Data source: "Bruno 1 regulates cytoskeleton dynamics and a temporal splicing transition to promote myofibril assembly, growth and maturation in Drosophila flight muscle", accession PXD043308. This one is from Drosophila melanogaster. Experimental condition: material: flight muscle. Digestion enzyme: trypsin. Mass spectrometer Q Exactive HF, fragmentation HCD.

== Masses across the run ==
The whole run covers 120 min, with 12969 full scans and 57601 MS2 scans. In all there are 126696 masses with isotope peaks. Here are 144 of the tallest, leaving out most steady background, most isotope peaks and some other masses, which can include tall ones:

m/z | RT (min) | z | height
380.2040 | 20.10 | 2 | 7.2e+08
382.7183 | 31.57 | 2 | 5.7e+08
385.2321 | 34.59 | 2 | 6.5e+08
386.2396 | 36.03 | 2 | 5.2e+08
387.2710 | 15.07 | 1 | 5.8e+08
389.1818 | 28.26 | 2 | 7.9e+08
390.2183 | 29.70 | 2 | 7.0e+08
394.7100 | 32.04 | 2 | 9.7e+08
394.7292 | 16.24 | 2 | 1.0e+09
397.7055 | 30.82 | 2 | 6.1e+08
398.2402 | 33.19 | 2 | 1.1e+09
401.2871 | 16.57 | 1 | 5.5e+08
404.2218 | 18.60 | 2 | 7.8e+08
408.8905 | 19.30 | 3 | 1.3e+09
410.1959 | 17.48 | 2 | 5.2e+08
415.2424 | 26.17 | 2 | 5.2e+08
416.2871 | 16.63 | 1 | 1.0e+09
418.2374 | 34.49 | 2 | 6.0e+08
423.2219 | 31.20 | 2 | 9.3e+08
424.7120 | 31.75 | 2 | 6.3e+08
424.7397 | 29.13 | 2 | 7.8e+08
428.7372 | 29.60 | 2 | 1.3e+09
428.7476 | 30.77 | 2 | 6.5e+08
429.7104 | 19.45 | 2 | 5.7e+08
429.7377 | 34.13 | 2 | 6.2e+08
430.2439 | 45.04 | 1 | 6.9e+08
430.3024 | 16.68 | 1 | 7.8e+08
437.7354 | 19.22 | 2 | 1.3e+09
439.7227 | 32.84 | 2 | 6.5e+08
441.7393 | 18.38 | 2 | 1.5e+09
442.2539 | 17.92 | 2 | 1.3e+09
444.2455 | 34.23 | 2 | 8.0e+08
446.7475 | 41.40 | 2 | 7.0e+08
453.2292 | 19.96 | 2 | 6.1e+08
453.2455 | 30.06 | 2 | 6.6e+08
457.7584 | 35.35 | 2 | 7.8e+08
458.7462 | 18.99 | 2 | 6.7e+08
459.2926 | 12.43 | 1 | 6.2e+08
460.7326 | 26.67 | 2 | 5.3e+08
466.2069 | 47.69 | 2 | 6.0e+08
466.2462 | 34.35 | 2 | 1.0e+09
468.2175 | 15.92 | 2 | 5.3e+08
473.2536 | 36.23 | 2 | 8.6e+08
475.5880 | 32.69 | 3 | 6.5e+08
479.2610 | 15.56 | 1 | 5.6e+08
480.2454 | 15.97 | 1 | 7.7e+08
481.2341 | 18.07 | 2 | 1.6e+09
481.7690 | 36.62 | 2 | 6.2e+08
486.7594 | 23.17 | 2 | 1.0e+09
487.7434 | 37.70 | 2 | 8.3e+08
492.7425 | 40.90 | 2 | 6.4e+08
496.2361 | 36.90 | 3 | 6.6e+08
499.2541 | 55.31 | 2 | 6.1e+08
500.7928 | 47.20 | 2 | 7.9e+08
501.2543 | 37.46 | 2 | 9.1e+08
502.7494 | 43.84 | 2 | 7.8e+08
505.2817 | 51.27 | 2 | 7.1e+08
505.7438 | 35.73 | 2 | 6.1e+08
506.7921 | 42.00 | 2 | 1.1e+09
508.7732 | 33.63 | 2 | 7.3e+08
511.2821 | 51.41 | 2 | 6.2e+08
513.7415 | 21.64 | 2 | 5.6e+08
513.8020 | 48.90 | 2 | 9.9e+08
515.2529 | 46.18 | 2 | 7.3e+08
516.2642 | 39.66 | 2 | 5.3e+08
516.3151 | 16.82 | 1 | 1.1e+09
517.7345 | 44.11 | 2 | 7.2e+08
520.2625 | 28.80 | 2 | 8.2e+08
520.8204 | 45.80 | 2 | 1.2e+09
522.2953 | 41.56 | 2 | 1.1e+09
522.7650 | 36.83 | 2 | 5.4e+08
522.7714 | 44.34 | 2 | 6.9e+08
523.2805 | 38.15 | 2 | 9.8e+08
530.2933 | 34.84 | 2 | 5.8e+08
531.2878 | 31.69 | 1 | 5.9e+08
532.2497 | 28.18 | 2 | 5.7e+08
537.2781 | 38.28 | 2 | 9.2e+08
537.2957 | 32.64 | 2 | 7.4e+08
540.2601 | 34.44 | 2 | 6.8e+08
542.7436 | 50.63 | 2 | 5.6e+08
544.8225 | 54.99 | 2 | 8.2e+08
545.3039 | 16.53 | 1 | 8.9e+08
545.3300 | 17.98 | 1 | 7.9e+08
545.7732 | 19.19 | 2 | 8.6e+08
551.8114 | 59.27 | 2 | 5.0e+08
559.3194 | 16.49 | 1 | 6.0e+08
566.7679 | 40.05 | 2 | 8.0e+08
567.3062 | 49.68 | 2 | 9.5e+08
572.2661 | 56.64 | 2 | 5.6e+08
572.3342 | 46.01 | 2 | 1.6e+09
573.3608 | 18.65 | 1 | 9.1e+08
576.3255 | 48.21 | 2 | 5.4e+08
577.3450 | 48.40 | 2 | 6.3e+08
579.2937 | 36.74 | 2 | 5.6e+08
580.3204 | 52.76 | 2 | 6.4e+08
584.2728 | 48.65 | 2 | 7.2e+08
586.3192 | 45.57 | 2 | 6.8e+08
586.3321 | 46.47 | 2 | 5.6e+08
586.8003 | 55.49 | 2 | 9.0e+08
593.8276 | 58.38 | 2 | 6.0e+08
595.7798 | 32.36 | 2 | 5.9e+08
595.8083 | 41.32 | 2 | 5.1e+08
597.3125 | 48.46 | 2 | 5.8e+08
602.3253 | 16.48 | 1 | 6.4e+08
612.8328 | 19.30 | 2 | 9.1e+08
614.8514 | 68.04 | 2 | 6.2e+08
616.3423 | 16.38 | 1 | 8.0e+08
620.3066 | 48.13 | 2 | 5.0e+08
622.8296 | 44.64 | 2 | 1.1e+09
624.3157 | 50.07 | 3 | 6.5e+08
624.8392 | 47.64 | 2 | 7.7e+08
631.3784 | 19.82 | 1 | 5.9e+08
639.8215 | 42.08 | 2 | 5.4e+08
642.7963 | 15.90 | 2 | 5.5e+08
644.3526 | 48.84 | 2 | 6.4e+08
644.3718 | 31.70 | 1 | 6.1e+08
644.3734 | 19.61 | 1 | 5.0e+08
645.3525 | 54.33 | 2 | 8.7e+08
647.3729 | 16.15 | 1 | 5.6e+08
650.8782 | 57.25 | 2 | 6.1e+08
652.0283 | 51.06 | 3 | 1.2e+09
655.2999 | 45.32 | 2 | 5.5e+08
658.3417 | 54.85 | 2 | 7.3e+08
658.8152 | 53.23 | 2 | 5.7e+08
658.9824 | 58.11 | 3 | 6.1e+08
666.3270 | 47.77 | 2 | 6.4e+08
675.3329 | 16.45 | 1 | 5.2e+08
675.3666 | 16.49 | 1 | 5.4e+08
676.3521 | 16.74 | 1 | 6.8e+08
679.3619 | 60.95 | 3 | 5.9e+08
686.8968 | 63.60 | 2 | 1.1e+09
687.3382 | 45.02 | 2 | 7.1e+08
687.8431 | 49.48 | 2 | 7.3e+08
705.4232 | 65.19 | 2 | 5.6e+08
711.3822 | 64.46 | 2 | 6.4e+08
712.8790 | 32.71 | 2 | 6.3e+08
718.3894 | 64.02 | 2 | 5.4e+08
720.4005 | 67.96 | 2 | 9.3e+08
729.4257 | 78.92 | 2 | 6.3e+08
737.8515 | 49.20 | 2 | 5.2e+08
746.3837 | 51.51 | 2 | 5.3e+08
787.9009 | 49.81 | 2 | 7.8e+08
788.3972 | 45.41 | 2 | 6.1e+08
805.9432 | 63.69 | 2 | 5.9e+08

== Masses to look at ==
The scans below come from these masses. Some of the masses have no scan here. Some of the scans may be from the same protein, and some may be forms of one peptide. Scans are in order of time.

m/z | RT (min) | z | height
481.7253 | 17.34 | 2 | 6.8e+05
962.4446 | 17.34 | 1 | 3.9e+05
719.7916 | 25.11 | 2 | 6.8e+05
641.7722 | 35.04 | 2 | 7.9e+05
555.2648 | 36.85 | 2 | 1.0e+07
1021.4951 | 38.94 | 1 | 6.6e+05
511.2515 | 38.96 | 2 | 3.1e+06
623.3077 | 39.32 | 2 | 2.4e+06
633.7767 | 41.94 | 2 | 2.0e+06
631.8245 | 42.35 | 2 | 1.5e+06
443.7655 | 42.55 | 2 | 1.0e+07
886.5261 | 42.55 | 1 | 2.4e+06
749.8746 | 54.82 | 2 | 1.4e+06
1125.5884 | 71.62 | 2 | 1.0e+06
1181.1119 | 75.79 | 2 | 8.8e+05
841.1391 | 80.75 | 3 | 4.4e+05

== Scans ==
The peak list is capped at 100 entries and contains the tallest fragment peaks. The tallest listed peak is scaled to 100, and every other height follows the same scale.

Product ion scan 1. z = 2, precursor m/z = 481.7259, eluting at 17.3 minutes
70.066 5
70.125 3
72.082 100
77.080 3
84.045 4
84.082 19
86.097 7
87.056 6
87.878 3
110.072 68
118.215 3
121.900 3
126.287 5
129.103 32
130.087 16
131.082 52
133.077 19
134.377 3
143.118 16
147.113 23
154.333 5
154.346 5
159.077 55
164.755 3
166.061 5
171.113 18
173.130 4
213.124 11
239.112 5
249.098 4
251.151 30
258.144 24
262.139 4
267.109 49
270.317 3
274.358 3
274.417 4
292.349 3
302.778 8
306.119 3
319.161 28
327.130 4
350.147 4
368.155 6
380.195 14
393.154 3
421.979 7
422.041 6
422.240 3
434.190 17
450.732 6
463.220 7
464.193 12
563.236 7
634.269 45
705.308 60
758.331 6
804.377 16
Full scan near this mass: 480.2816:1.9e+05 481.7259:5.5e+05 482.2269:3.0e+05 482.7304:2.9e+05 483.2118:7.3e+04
Annotated peaks: immonium V = 72.08, immonium E-H2O = 84.05, immonium K-NH3 = 84.08, y1-H2O = 129.10, y1-NH3 = 130.09, a2 = 131.08, int AV-CO = 143.12, y1 = 147.11, b2 = 159.08, int AV = 171.11, b3 = 258.14, y2 = 262.14, y3 = 319.16, y4 = 434.19, y5 = 563.24, y6 = 634.27, y7 = 705.31, y8 = 804.38
Top hit: SAVAAEDGDK (99%)
From: EG:100G10.7 protein (Spg7, O76867)

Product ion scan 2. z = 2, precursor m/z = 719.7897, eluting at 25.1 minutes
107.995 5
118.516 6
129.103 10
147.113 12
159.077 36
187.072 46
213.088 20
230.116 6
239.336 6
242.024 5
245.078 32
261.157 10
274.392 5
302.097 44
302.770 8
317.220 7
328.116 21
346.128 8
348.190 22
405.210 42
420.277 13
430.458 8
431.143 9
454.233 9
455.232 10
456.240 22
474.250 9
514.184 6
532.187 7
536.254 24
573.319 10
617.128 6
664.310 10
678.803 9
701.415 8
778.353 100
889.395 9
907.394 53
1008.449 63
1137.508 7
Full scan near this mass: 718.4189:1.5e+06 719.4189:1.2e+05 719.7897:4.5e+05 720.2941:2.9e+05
Annotated peaks: y1-H2O = 129.10, y1 = 147.11, a2 = 159.08, b2 = 187.07, int DE = 245.08, y3 = 261.16, b3 = 302.10, int DET-H2O = 328.12, int DET = 346.13, y4 = 348.19, y5 = 405.21, b4 = 431.14, b5-H2O = 514.18, b5 = 532.19, y6 = 536.25, y8 = 664.31, y10 = 778.35, y11-H2O = 889.40, y11 = 907.39, y12 = 1008.45
Top hit: DADETEGGGAMGSGGK (99%)
From: EG:100G10.7 protein (Spg7, O76867)

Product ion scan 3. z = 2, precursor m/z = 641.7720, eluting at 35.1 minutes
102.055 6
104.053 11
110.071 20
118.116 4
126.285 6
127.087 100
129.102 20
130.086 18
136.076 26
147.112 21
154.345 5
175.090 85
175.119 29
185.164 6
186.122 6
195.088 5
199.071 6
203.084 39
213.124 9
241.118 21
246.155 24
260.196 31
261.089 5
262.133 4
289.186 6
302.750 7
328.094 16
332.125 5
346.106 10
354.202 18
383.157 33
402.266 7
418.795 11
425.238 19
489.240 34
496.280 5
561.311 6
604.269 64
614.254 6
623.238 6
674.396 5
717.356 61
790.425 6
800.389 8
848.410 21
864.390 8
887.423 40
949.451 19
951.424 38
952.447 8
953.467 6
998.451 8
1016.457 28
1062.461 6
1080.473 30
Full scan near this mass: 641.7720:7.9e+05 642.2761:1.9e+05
Annotated peaks: immonium E = 102.06, immonium M = 104.05, a2 = 175.09, y1 = 175.12, b2 = 203.08, y2 = 246.16, int ME = 261.09, b3 = 332.13, y4 = 489.24, y5 = 604.27, y6 = 717.36, y7-CH4SO = 800.39, y7 = 864.39, y8-CH4SO = 887.42, y8 = 951.42, y9-CH4SO = 1016.46, y9-H2O = 1062.46, y9 = 1080.47
Top hit: AMESM[+15.9949]IDNEAR (99%)
From: EG:100G10.7 protein (Spg7, O76867)

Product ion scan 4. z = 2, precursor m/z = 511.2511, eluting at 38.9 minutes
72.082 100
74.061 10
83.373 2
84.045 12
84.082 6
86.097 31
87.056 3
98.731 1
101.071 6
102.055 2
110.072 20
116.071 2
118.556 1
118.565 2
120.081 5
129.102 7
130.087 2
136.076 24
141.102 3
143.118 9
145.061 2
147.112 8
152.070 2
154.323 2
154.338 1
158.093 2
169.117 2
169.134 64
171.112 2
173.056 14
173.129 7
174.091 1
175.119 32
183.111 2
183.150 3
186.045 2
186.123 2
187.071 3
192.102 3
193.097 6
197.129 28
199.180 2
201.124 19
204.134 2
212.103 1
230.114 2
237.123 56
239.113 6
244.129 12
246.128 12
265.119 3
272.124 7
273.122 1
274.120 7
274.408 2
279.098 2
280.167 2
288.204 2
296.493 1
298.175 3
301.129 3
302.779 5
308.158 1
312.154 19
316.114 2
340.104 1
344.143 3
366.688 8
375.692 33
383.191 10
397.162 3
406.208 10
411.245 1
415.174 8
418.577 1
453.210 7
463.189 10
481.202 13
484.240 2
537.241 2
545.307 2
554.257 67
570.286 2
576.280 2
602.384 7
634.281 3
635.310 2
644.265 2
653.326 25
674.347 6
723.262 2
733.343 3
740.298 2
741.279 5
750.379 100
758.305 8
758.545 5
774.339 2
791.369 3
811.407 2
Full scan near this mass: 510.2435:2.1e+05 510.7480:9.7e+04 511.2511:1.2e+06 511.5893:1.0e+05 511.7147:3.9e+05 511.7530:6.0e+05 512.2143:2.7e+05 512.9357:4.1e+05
Annotated peaks: immonium V = 72.08, immonium T = 74.06, immonium Y = 136.08, a2 = 145.06, y1-NH3 = 158.09, int VP-CO = 169.13, b2 = 173.06, int VT-CO = 173.13, y1 = 175.12, int VT-H2O = 183.11, int VP = 197.13, int VT = 201.12, int TY-CO = 237.12, a3 = 244.13, int TY = 265.12, b3 = 272.12, y2-NH3 = 273.12, int YD = 279.10, int PVT-H2O = 280.17, int PVT = 298.18, y6-H2O 2+ = 366.69, y6 2+ = 375.69, y3 = 453.21, y4 = 554.26, y5-H2O = 635.31, y5 = 653.33, y6 = 750.38
Top hit: DGVPVTYDR (99%)
From: EG:100G10.7 protein (Spg7, O76867)

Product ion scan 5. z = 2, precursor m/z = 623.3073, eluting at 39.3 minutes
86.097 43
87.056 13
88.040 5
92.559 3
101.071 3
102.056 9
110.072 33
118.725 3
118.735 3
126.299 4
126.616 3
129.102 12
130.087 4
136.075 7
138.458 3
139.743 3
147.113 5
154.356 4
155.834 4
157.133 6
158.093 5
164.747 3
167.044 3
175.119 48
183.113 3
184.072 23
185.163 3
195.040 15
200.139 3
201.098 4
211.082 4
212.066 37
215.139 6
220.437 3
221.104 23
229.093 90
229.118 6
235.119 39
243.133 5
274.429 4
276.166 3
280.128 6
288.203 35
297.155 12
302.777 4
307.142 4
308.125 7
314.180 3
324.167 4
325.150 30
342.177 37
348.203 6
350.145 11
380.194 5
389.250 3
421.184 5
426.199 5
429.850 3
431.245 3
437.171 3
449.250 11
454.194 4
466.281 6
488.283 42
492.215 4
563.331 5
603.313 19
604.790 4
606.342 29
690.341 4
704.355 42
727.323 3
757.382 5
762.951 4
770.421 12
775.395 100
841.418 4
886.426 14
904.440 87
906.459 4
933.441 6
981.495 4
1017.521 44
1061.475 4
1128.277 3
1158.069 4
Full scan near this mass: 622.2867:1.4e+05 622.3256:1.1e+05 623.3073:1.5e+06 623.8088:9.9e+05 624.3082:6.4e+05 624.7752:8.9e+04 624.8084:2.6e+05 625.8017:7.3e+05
Annotated peaks: immonium L/I = 86.10, a1 = 87.06, immonium D = 88.04, immonium E = 102.06, y1-NH3 = 158.09, y1 = 175.12, a2 = 201.10, b2-H2O = 211.08, b2-NH3 = 212.07, int LE-CO = 215.14, b2 = 229.09, int LE = 243.13, y2 = 288.20, a3 = 314.18, b3-H2O = 324.17, b3-NH3 = 325.15, b3 = 342.18, b4-NH3 = 454.19, y4 = 488.28, y5 = 603.31, y6 = 704.36, y7-H2O = 757.38, y7 = 775.40, y8-H2O = 886.43, y8 = 904.44, y9 = 1017.52
Top hit: NNLEATDAEIR (99%)
From: RE31380p (CG9380, Q6NP37)

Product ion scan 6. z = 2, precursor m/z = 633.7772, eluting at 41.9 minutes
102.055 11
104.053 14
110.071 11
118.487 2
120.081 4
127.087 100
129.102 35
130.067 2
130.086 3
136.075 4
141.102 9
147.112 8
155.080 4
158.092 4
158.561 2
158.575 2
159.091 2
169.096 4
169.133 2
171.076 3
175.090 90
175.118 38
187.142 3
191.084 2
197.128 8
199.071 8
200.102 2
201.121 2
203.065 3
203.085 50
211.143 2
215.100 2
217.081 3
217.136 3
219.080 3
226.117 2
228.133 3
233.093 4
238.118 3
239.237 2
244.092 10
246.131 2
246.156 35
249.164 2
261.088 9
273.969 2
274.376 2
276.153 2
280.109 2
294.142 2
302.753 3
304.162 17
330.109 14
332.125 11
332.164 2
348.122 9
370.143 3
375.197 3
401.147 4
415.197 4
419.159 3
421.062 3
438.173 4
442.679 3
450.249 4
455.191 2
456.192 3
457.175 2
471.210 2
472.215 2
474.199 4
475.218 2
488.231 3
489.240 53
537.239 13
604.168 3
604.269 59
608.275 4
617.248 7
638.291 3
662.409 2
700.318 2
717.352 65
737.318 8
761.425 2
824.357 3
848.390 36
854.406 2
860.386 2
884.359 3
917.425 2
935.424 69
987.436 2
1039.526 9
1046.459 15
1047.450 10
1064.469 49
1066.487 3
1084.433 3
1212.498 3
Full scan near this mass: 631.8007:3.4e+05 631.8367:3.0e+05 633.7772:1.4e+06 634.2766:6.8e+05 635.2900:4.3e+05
Relative to scan 3, this peptide measures about 15.99 Da lighter. Shared peaks include scan 3's b2, b3, y1, y2, y4, y5 and y6. Shifted by that mass: scan 3's y7 to 848.39, y8 to 935.42, y9 to 1064.47.
Annotated peaks: immonium E = 102.06, immonium M = 104.05, y1-NH3 = 158.09, a2 = 175.09, y1 = 175.12, int SM-CO = 191.08, int ES-H2O = 199.07, b2 = 203.09, int ES = 217.08, int SM = 219.08, int ME-CO = 233.09, int NE = 244.09, y2 = 246.16, int ME = 261.09, int MES-H2O = 330.11, b3 = 332.13, int SMI = 332.16, int MES = 348.12, y3 = 375.20, b4-H2O = 401.15, b4 = 419.16, y4-NH3 = 472.22, int MIDN = 474.20, y4 = 489.24, y5 = 604.27, y6-NH3 = 700.32, y6 = 717.35, y7 = 848.39, y8-H2O = 917.43, y8 = 935.42, y9-H2O = 1046.46, y9-NH3 = 1047.45, y9 = 1064.47
Top hit: AMESMIDNEAR (99%)
From: EG:100G10.7 protein (Spg7, O76867)

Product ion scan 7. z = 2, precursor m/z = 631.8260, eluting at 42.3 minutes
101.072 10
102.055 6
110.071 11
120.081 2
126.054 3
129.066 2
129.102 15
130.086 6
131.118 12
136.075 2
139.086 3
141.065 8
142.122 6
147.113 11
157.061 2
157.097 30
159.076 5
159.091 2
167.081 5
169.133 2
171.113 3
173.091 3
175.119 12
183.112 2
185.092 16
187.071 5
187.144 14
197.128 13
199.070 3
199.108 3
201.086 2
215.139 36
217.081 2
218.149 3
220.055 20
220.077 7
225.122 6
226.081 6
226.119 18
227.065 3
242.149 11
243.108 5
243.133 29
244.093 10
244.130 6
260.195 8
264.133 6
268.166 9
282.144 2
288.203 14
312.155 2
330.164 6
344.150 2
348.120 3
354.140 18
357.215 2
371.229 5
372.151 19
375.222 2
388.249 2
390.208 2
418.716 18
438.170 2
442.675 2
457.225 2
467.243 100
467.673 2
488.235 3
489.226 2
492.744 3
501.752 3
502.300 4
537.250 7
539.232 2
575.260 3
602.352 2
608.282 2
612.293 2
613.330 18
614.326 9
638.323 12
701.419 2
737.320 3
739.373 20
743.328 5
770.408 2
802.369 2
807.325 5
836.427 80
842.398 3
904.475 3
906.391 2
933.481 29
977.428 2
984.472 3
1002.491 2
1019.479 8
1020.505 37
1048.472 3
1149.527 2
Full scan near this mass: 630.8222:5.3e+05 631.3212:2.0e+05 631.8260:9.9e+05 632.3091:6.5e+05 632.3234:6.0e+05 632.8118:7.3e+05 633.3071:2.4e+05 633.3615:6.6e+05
Annotated peaks: immonium Q = 101.07, immonium E = 102.06, immonium F = 120.08, int SP-CO = 157.10, int SP-H2O = 167.08, int PT-CO = 171.11, y1 = 175.12, int SP = 185.09, int ES-H2O = 199.07, int PT = 199.11, a2 = 215.14, int ES = 217.08, b2-H2O = 225.12, b2 = 243.13, int SPP-H2O = 264.13, int SPP = 282.14, b3-H2O = 312.16, b3 = 330.16, y3 = 390.21, y7 2+ = 418.72, y8 2+ = 467.24, y9-H2O 2+ = 501.75, y5 = 638.32, y6 = 739.37, y7 = 836.43, y8 = 933.48, y9-H2O = 1002.49, y9 = 1020.51
Top hit: LESPPTTFSQR (99%)
From: EG:100G10.7 protein (Spg7, O76867)

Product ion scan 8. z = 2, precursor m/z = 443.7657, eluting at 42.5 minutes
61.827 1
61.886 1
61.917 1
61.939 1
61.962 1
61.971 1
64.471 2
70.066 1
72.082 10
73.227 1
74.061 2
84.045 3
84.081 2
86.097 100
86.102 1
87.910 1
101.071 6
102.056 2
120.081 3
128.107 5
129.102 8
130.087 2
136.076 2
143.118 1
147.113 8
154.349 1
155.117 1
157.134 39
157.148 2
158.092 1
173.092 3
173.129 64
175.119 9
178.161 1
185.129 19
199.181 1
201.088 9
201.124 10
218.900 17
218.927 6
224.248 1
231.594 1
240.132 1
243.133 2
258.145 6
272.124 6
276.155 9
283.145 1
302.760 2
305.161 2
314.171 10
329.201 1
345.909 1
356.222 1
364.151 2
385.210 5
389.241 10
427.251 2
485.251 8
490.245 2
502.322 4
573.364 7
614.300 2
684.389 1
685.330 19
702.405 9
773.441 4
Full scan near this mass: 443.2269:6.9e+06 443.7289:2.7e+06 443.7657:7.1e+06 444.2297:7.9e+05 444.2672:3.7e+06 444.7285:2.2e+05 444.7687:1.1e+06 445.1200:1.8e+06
Annotated peaks: immonium E-H2O = 84.05, immonium K-NH3 = 84.08, immonium L/I = 86.10, immonium E = 102.06, y1-H2O = 129.10, y1-NH3 = 130.09, y1 = 147.11, a2 = 157.13, int AE-CO = 173.09, b2 = 185.13, int AE = 201.09, int LE = 243.13, y2-H2O = 258.15, int AEA = 272.12, y2 = 276.16, b3 = 314.17, int LLE = 356.22, b4 = 385.21, y3 = 389.24, y4 = 502.32, y5 = 573.36, y6-H2O = 684.39, y6 = 702.41, y7 = 773.44
Top hit: LAEALLEK (99%)
From: EG:100G10.7 protein (Spg7, O76867)

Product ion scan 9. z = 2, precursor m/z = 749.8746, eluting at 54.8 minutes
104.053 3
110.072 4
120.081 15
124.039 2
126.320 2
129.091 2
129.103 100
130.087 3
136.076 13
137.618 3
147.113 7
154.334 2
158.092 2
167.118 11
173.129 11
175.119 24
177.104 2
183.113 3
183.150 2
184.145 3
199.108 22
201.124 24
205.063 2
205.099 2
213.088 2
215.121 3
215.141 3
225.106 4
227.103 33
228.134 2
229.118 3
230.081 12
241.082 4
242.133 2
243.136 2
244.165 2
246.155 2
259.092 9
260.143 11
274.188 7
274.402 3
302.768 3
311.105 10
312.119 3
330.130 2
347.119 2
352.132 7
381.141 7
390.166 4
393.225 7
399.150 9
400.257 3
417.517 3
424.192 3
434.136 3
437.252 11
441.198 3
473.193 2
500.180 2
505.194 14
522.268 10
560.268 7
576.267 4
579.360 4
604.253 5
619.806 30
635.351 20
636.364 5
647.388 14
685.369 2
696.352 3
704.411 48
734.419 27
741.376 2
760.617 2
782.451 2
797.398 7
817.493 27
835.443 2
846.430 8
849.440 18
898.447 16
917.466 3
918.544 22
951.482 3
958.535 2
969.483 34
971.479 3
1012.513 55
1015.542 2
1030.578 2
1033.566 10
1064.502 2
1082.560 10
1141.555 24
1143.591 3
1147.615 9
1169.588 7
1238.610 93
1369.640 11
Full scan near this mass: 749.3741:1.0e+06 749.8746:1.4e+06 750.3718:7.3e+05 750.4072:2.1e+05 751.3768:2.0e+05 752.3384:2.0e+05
Annotated peaks: immonium M = 104.05, immonium F = 120.08, immonium Y = 136.08, y1-NH3 = 158.09, y1 = 175.12, a2 = 177.10, b2 = 205.10, y2 = 274.19, b3 = 352.13, int GM[+15.9949]ND = 434.14, y3 = 437.25, y5 = 647.39, y6 = 704.41, y7 = 817.49, y8 = 918.54, y9 = 1033.57, y10 = 1147.62
Top hit: FGM[+15.9949]NDTLGPIYVR (99%)
From: EG:100G10.7 protein (Spg7, O76867)
Likely co-fragmented peptide: KMPEYDVIEFAR [z=2] - y2 = 246.16, b2 = 260.14, y3 = 393.23, y4 = 522.27, y5 = 635.35, y6 = 734.42, y8 = 1012.51, y9 = 1141.56, y10 = 1238.61, y11 = 1369.64

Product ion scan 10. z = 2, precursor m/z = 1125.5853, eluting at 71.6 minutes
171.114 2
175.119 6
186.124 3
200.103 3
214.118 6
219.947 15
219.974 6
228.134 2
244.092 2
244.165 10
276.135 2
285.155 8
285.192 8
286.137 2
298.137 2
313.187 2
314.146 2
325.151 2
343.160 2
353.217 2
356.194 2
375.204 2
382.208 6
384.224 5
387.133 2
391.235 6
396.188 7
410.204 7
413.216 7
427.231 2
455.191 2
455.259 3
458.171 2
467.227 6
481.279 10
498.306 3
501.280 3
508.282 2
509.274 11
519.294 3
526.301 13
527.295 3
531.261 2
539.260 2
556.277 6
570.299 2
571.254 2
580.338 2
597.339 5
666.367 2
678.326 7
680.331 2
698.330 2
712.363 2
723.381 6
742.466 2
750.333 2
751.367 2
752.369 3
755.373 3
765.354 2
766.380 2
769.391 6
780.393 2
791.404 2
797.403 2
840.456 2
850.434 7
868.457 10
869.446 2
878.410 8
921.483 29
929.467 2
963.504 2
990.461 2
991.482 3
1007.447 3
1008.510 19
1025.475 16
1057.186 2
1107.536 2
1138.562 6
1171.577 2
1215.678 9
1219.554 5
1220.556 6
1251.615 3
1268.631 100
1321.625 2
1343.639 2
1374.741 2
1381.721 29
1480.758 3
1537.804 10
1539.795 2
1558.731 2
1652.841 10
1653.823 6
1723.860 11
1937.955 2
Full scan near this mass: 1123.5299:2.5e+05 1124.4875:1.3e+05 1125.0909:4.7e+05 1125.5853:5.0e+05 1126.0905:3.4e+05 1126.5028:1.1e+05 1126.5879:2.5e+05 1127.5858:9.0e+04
Annotated peaks: int GI = 171.11, int NV-CO = 186.12, b3 = 200.10, int NV = 214.12, int IN = 228.13, int ADG = 244.09, y2 = 244.17, int FQ = 276.14, int GIN = 285.16, a4 = 285.19, int VAD = 286.14, b4 = 313.19, int VADG = 343.16, int AGIN = 356.19, int GINV = 384.22, y3 = 391.24, b5-NH3 = 410.20, b5 = 427.23, a6 = 498.31, y4-H2O = 501.28, b6-H2O = 508.28, b6-NH3 = 509.27, y4 = 519.29, b6 = 526.30, int PTGFQ = 531.26, b7 = 597.34, y5 = 666.37, int PTGFQF = 678.33, b8 = 712.36, y6 = 723.38, b9-H2O = 751.37, b9-NH3 = 752.37, b9 = 769.39, a10 = 840.46, b10-H2O = 850.43, b10 = 868.46, y8 = 921.48, y9-NH3 = 991.48, y9 = 1008.51, y10 = 1171.58, y11-NH3 = 1251.62, y11 = 1268.63, y12 = 1381.72, y13 = 1480.76, y14 = 1537.80, y15 = 1652.84, y16 = 1723.86
Top hit: AAGINVADGVIPYSPTGFQFPK as its M+1 isotope (99%)
From: RE31380p (CG9380, Q6NP37)

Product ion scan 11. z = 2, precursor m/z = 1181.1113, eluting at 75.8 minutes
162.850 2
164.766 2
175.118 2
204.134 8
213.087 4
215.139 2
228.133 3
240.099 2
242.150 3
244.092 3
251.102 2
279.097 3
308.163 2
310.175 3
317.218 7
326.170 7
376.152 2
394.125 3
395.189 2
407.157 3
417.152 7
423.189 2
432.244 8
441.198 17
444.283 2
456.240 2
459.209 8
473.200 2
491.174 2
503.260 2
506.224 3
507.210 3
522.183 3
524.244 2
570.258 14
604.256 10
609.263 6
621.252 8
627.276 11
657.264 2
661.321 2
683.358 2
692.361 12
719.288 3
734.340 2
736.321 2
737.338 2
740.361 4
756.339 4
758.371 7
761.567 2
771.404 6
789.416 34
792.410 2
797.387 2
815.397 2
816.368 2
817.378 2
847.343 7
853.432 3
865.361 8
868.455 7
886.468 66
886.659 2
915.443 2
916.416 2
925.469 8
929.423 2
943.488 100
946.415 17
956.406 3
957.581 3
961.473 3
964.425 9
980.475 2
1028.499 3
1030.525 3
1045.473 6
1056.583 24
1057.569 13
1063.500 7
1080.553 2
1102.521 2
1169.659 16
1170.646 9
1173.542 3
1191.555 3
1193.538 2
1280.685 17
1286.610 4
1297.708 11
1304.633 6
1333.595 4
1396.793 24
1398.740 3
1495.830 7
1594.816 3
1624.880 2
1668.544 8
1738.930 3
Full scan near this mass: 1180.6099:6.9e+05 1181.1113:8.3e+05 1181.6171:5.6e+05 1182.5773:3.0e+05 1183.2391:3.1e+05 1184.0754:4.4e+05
Annotated peaks: y2 = 204.13, b2-H2O = 213.09, int TL = 215.14, int QV = 228.13, int QL = 242.15, int DQ = 244.09, int DY-CO = 251.10, int DY = 279.10, y3 = 317.22, b3-H2O = 326.17, int PYD = 376.15, int DYD = 394.13, int YDQ = 407.16, y4 = 432.24, b4-H2O = 441.20, b4 = 459.21, int PPYD = 473.20, int YDQV = 506.22, int LDYD = 507.21, int DYDQ = 522.18, int PPPYD = 570.26, b5-H2O = 604.26, y6 = 692.36, b6-H2O = 719.29, y7-H2O = 771.40, y7 = 789.42, b7-H2O = 847.34, b7 = 865.36, y8-H2O = 868.46, y8 = 886.47, y9-H2O = 925.47, y9 = 943.49, b8-H2O = 946.42, b8 = 964.43, b9-H2O = 1045.47, y10 = 1056.58, b9 = 1063.50, y11 = 1169.66, b10-H2O = 1173.54, b10 = 1191.56, y12-NH3 = 1280.69, b11-H2O = 1286.61, y12 = 1297.71, b11 = 1304.63, y13 = 1396.79, y14 = 1495.83, y16 = 1738.93
Top hit: ETLDYDQVVQLIGPPPYDLGK as its M+1 isotope (99%)
From: EG:100G10.7 protein (Spg7, O76867)

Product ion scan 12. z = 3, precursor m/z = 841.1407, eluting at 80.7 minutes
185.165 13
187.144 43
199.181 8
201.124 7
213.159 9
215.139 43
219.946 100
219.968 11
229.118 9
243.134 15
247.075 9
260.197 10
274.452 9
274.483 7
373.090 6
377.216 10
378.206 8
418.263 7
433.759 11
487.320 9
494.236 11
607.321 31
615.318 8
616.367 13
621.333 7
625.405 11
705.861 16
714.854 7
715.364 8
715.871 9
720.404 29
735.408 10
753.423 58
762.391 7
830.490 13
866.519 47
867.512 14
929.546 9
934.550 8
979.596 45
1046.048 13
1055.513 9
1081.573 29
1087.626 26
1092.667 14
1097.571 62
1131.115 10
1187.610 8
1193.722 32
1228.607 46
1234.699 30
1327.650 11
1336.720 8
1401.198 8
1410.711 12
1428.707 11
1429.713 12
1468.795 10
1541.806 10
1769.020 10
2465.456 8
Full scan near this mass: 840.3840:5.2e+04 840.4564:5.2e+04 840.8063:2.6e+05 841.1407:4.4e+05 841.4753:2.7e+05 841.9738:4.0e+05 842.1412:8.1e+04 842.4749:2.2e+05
Annotated peaks: int VI-CO = 185.17, int VT = 201.12, int VI = 213.16, a2 = 215.14, b2 = 243.13, int DM = 247.08, y2 = 260.20, y7 2+ = 377.22, y8 2+ = 433.76, y5 = 487.32, y6 = 616.37, b5 = 625.41, b12-H2O 2+ = 705.86, b12 2+ = 714.85, y7-H2O = 735.41, y7 = 753.42, b13-H2O 2+ = 762.39, y8 = 866.52, y9 = 979.60, b18 2+ = 1046.05, b19 2+ = 1081.57, y10 = 1092.67, b9 = 1097.57, b20 2+ = 1131.12, y11 = 1193.72, b10 = 1228.61, b12-H2O = 1410.71, b12 = 1428.71, b12 isotope = 1429.71, b13 = 1541.81
Top hit: ELIIRPDMEMVTIILHEGAVIK as its M+1 isotope (99%)
From: EG:100G10.7 protein (Spg7, O76867)

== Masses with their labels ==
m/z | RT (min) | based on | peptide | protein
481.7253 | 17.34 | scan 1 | SAVAAEDGDK | Spg7
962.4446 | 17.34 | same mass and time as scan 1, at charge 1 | SAVAAEDGDK | Spg7
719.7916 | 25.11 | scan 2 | DADETEGGGAMGSGGK | Spg7
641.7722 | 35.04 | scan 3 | AMESM[+15.9949]IDNEAR | Spg7
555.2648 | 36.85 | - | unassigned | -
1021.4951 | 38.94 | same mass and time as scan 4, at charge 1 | DGVPVTYDR | Spg7
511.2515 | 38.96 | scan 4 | DGVPVTYDR | Spg7
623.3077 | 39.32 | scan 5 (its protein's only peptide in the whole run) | NNLEATDAEIR | RE31380p (Q6NP37) (rests on one peptide)
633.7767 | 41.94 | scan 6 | AMESMIDNEAR | Spg7
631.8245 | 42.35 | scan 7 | LESPPTTFSQR | Spg7
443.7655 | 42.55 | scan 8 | LAEALLEK | Spg7
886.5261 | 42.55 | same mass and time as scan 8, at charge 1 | LAEALLEK | Spg7
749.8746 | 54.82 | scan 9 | FGM[+15.9949]NDTLGPIYVR | Spg7
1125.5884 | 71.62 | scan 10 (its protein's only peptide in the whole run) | AAGINVADGVIPYSPTGFQFPK as its M+1 isotope | RE31380p (Q6NP37) (rests on one peptide)
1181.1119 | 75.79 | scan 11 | ETLDYDQVVQLIGPPPYDLGK as its M+1 isotope | Spg7
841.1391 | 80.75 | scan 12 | ELIIRPDMEMVTIILHEGAVIK as its M+1 isotope | Spg7

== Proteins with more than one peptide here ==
- Scans 1, 2, 3, 4, 6, 7, 8, 9, 11 and 12: 9 peptides of EG:100G10.7 protein (Spg7, O76867). These scans cover residues 116-125, 218-239, 273-281, 532-542, 699-727, 733-743 and 767-795 of its 819 residues.
- Scans 5 and 10: 2 peptides of RE31380p (CG9380, Q6NP37). These scans cover residues 128-149 and 375-385 of its 870 residues.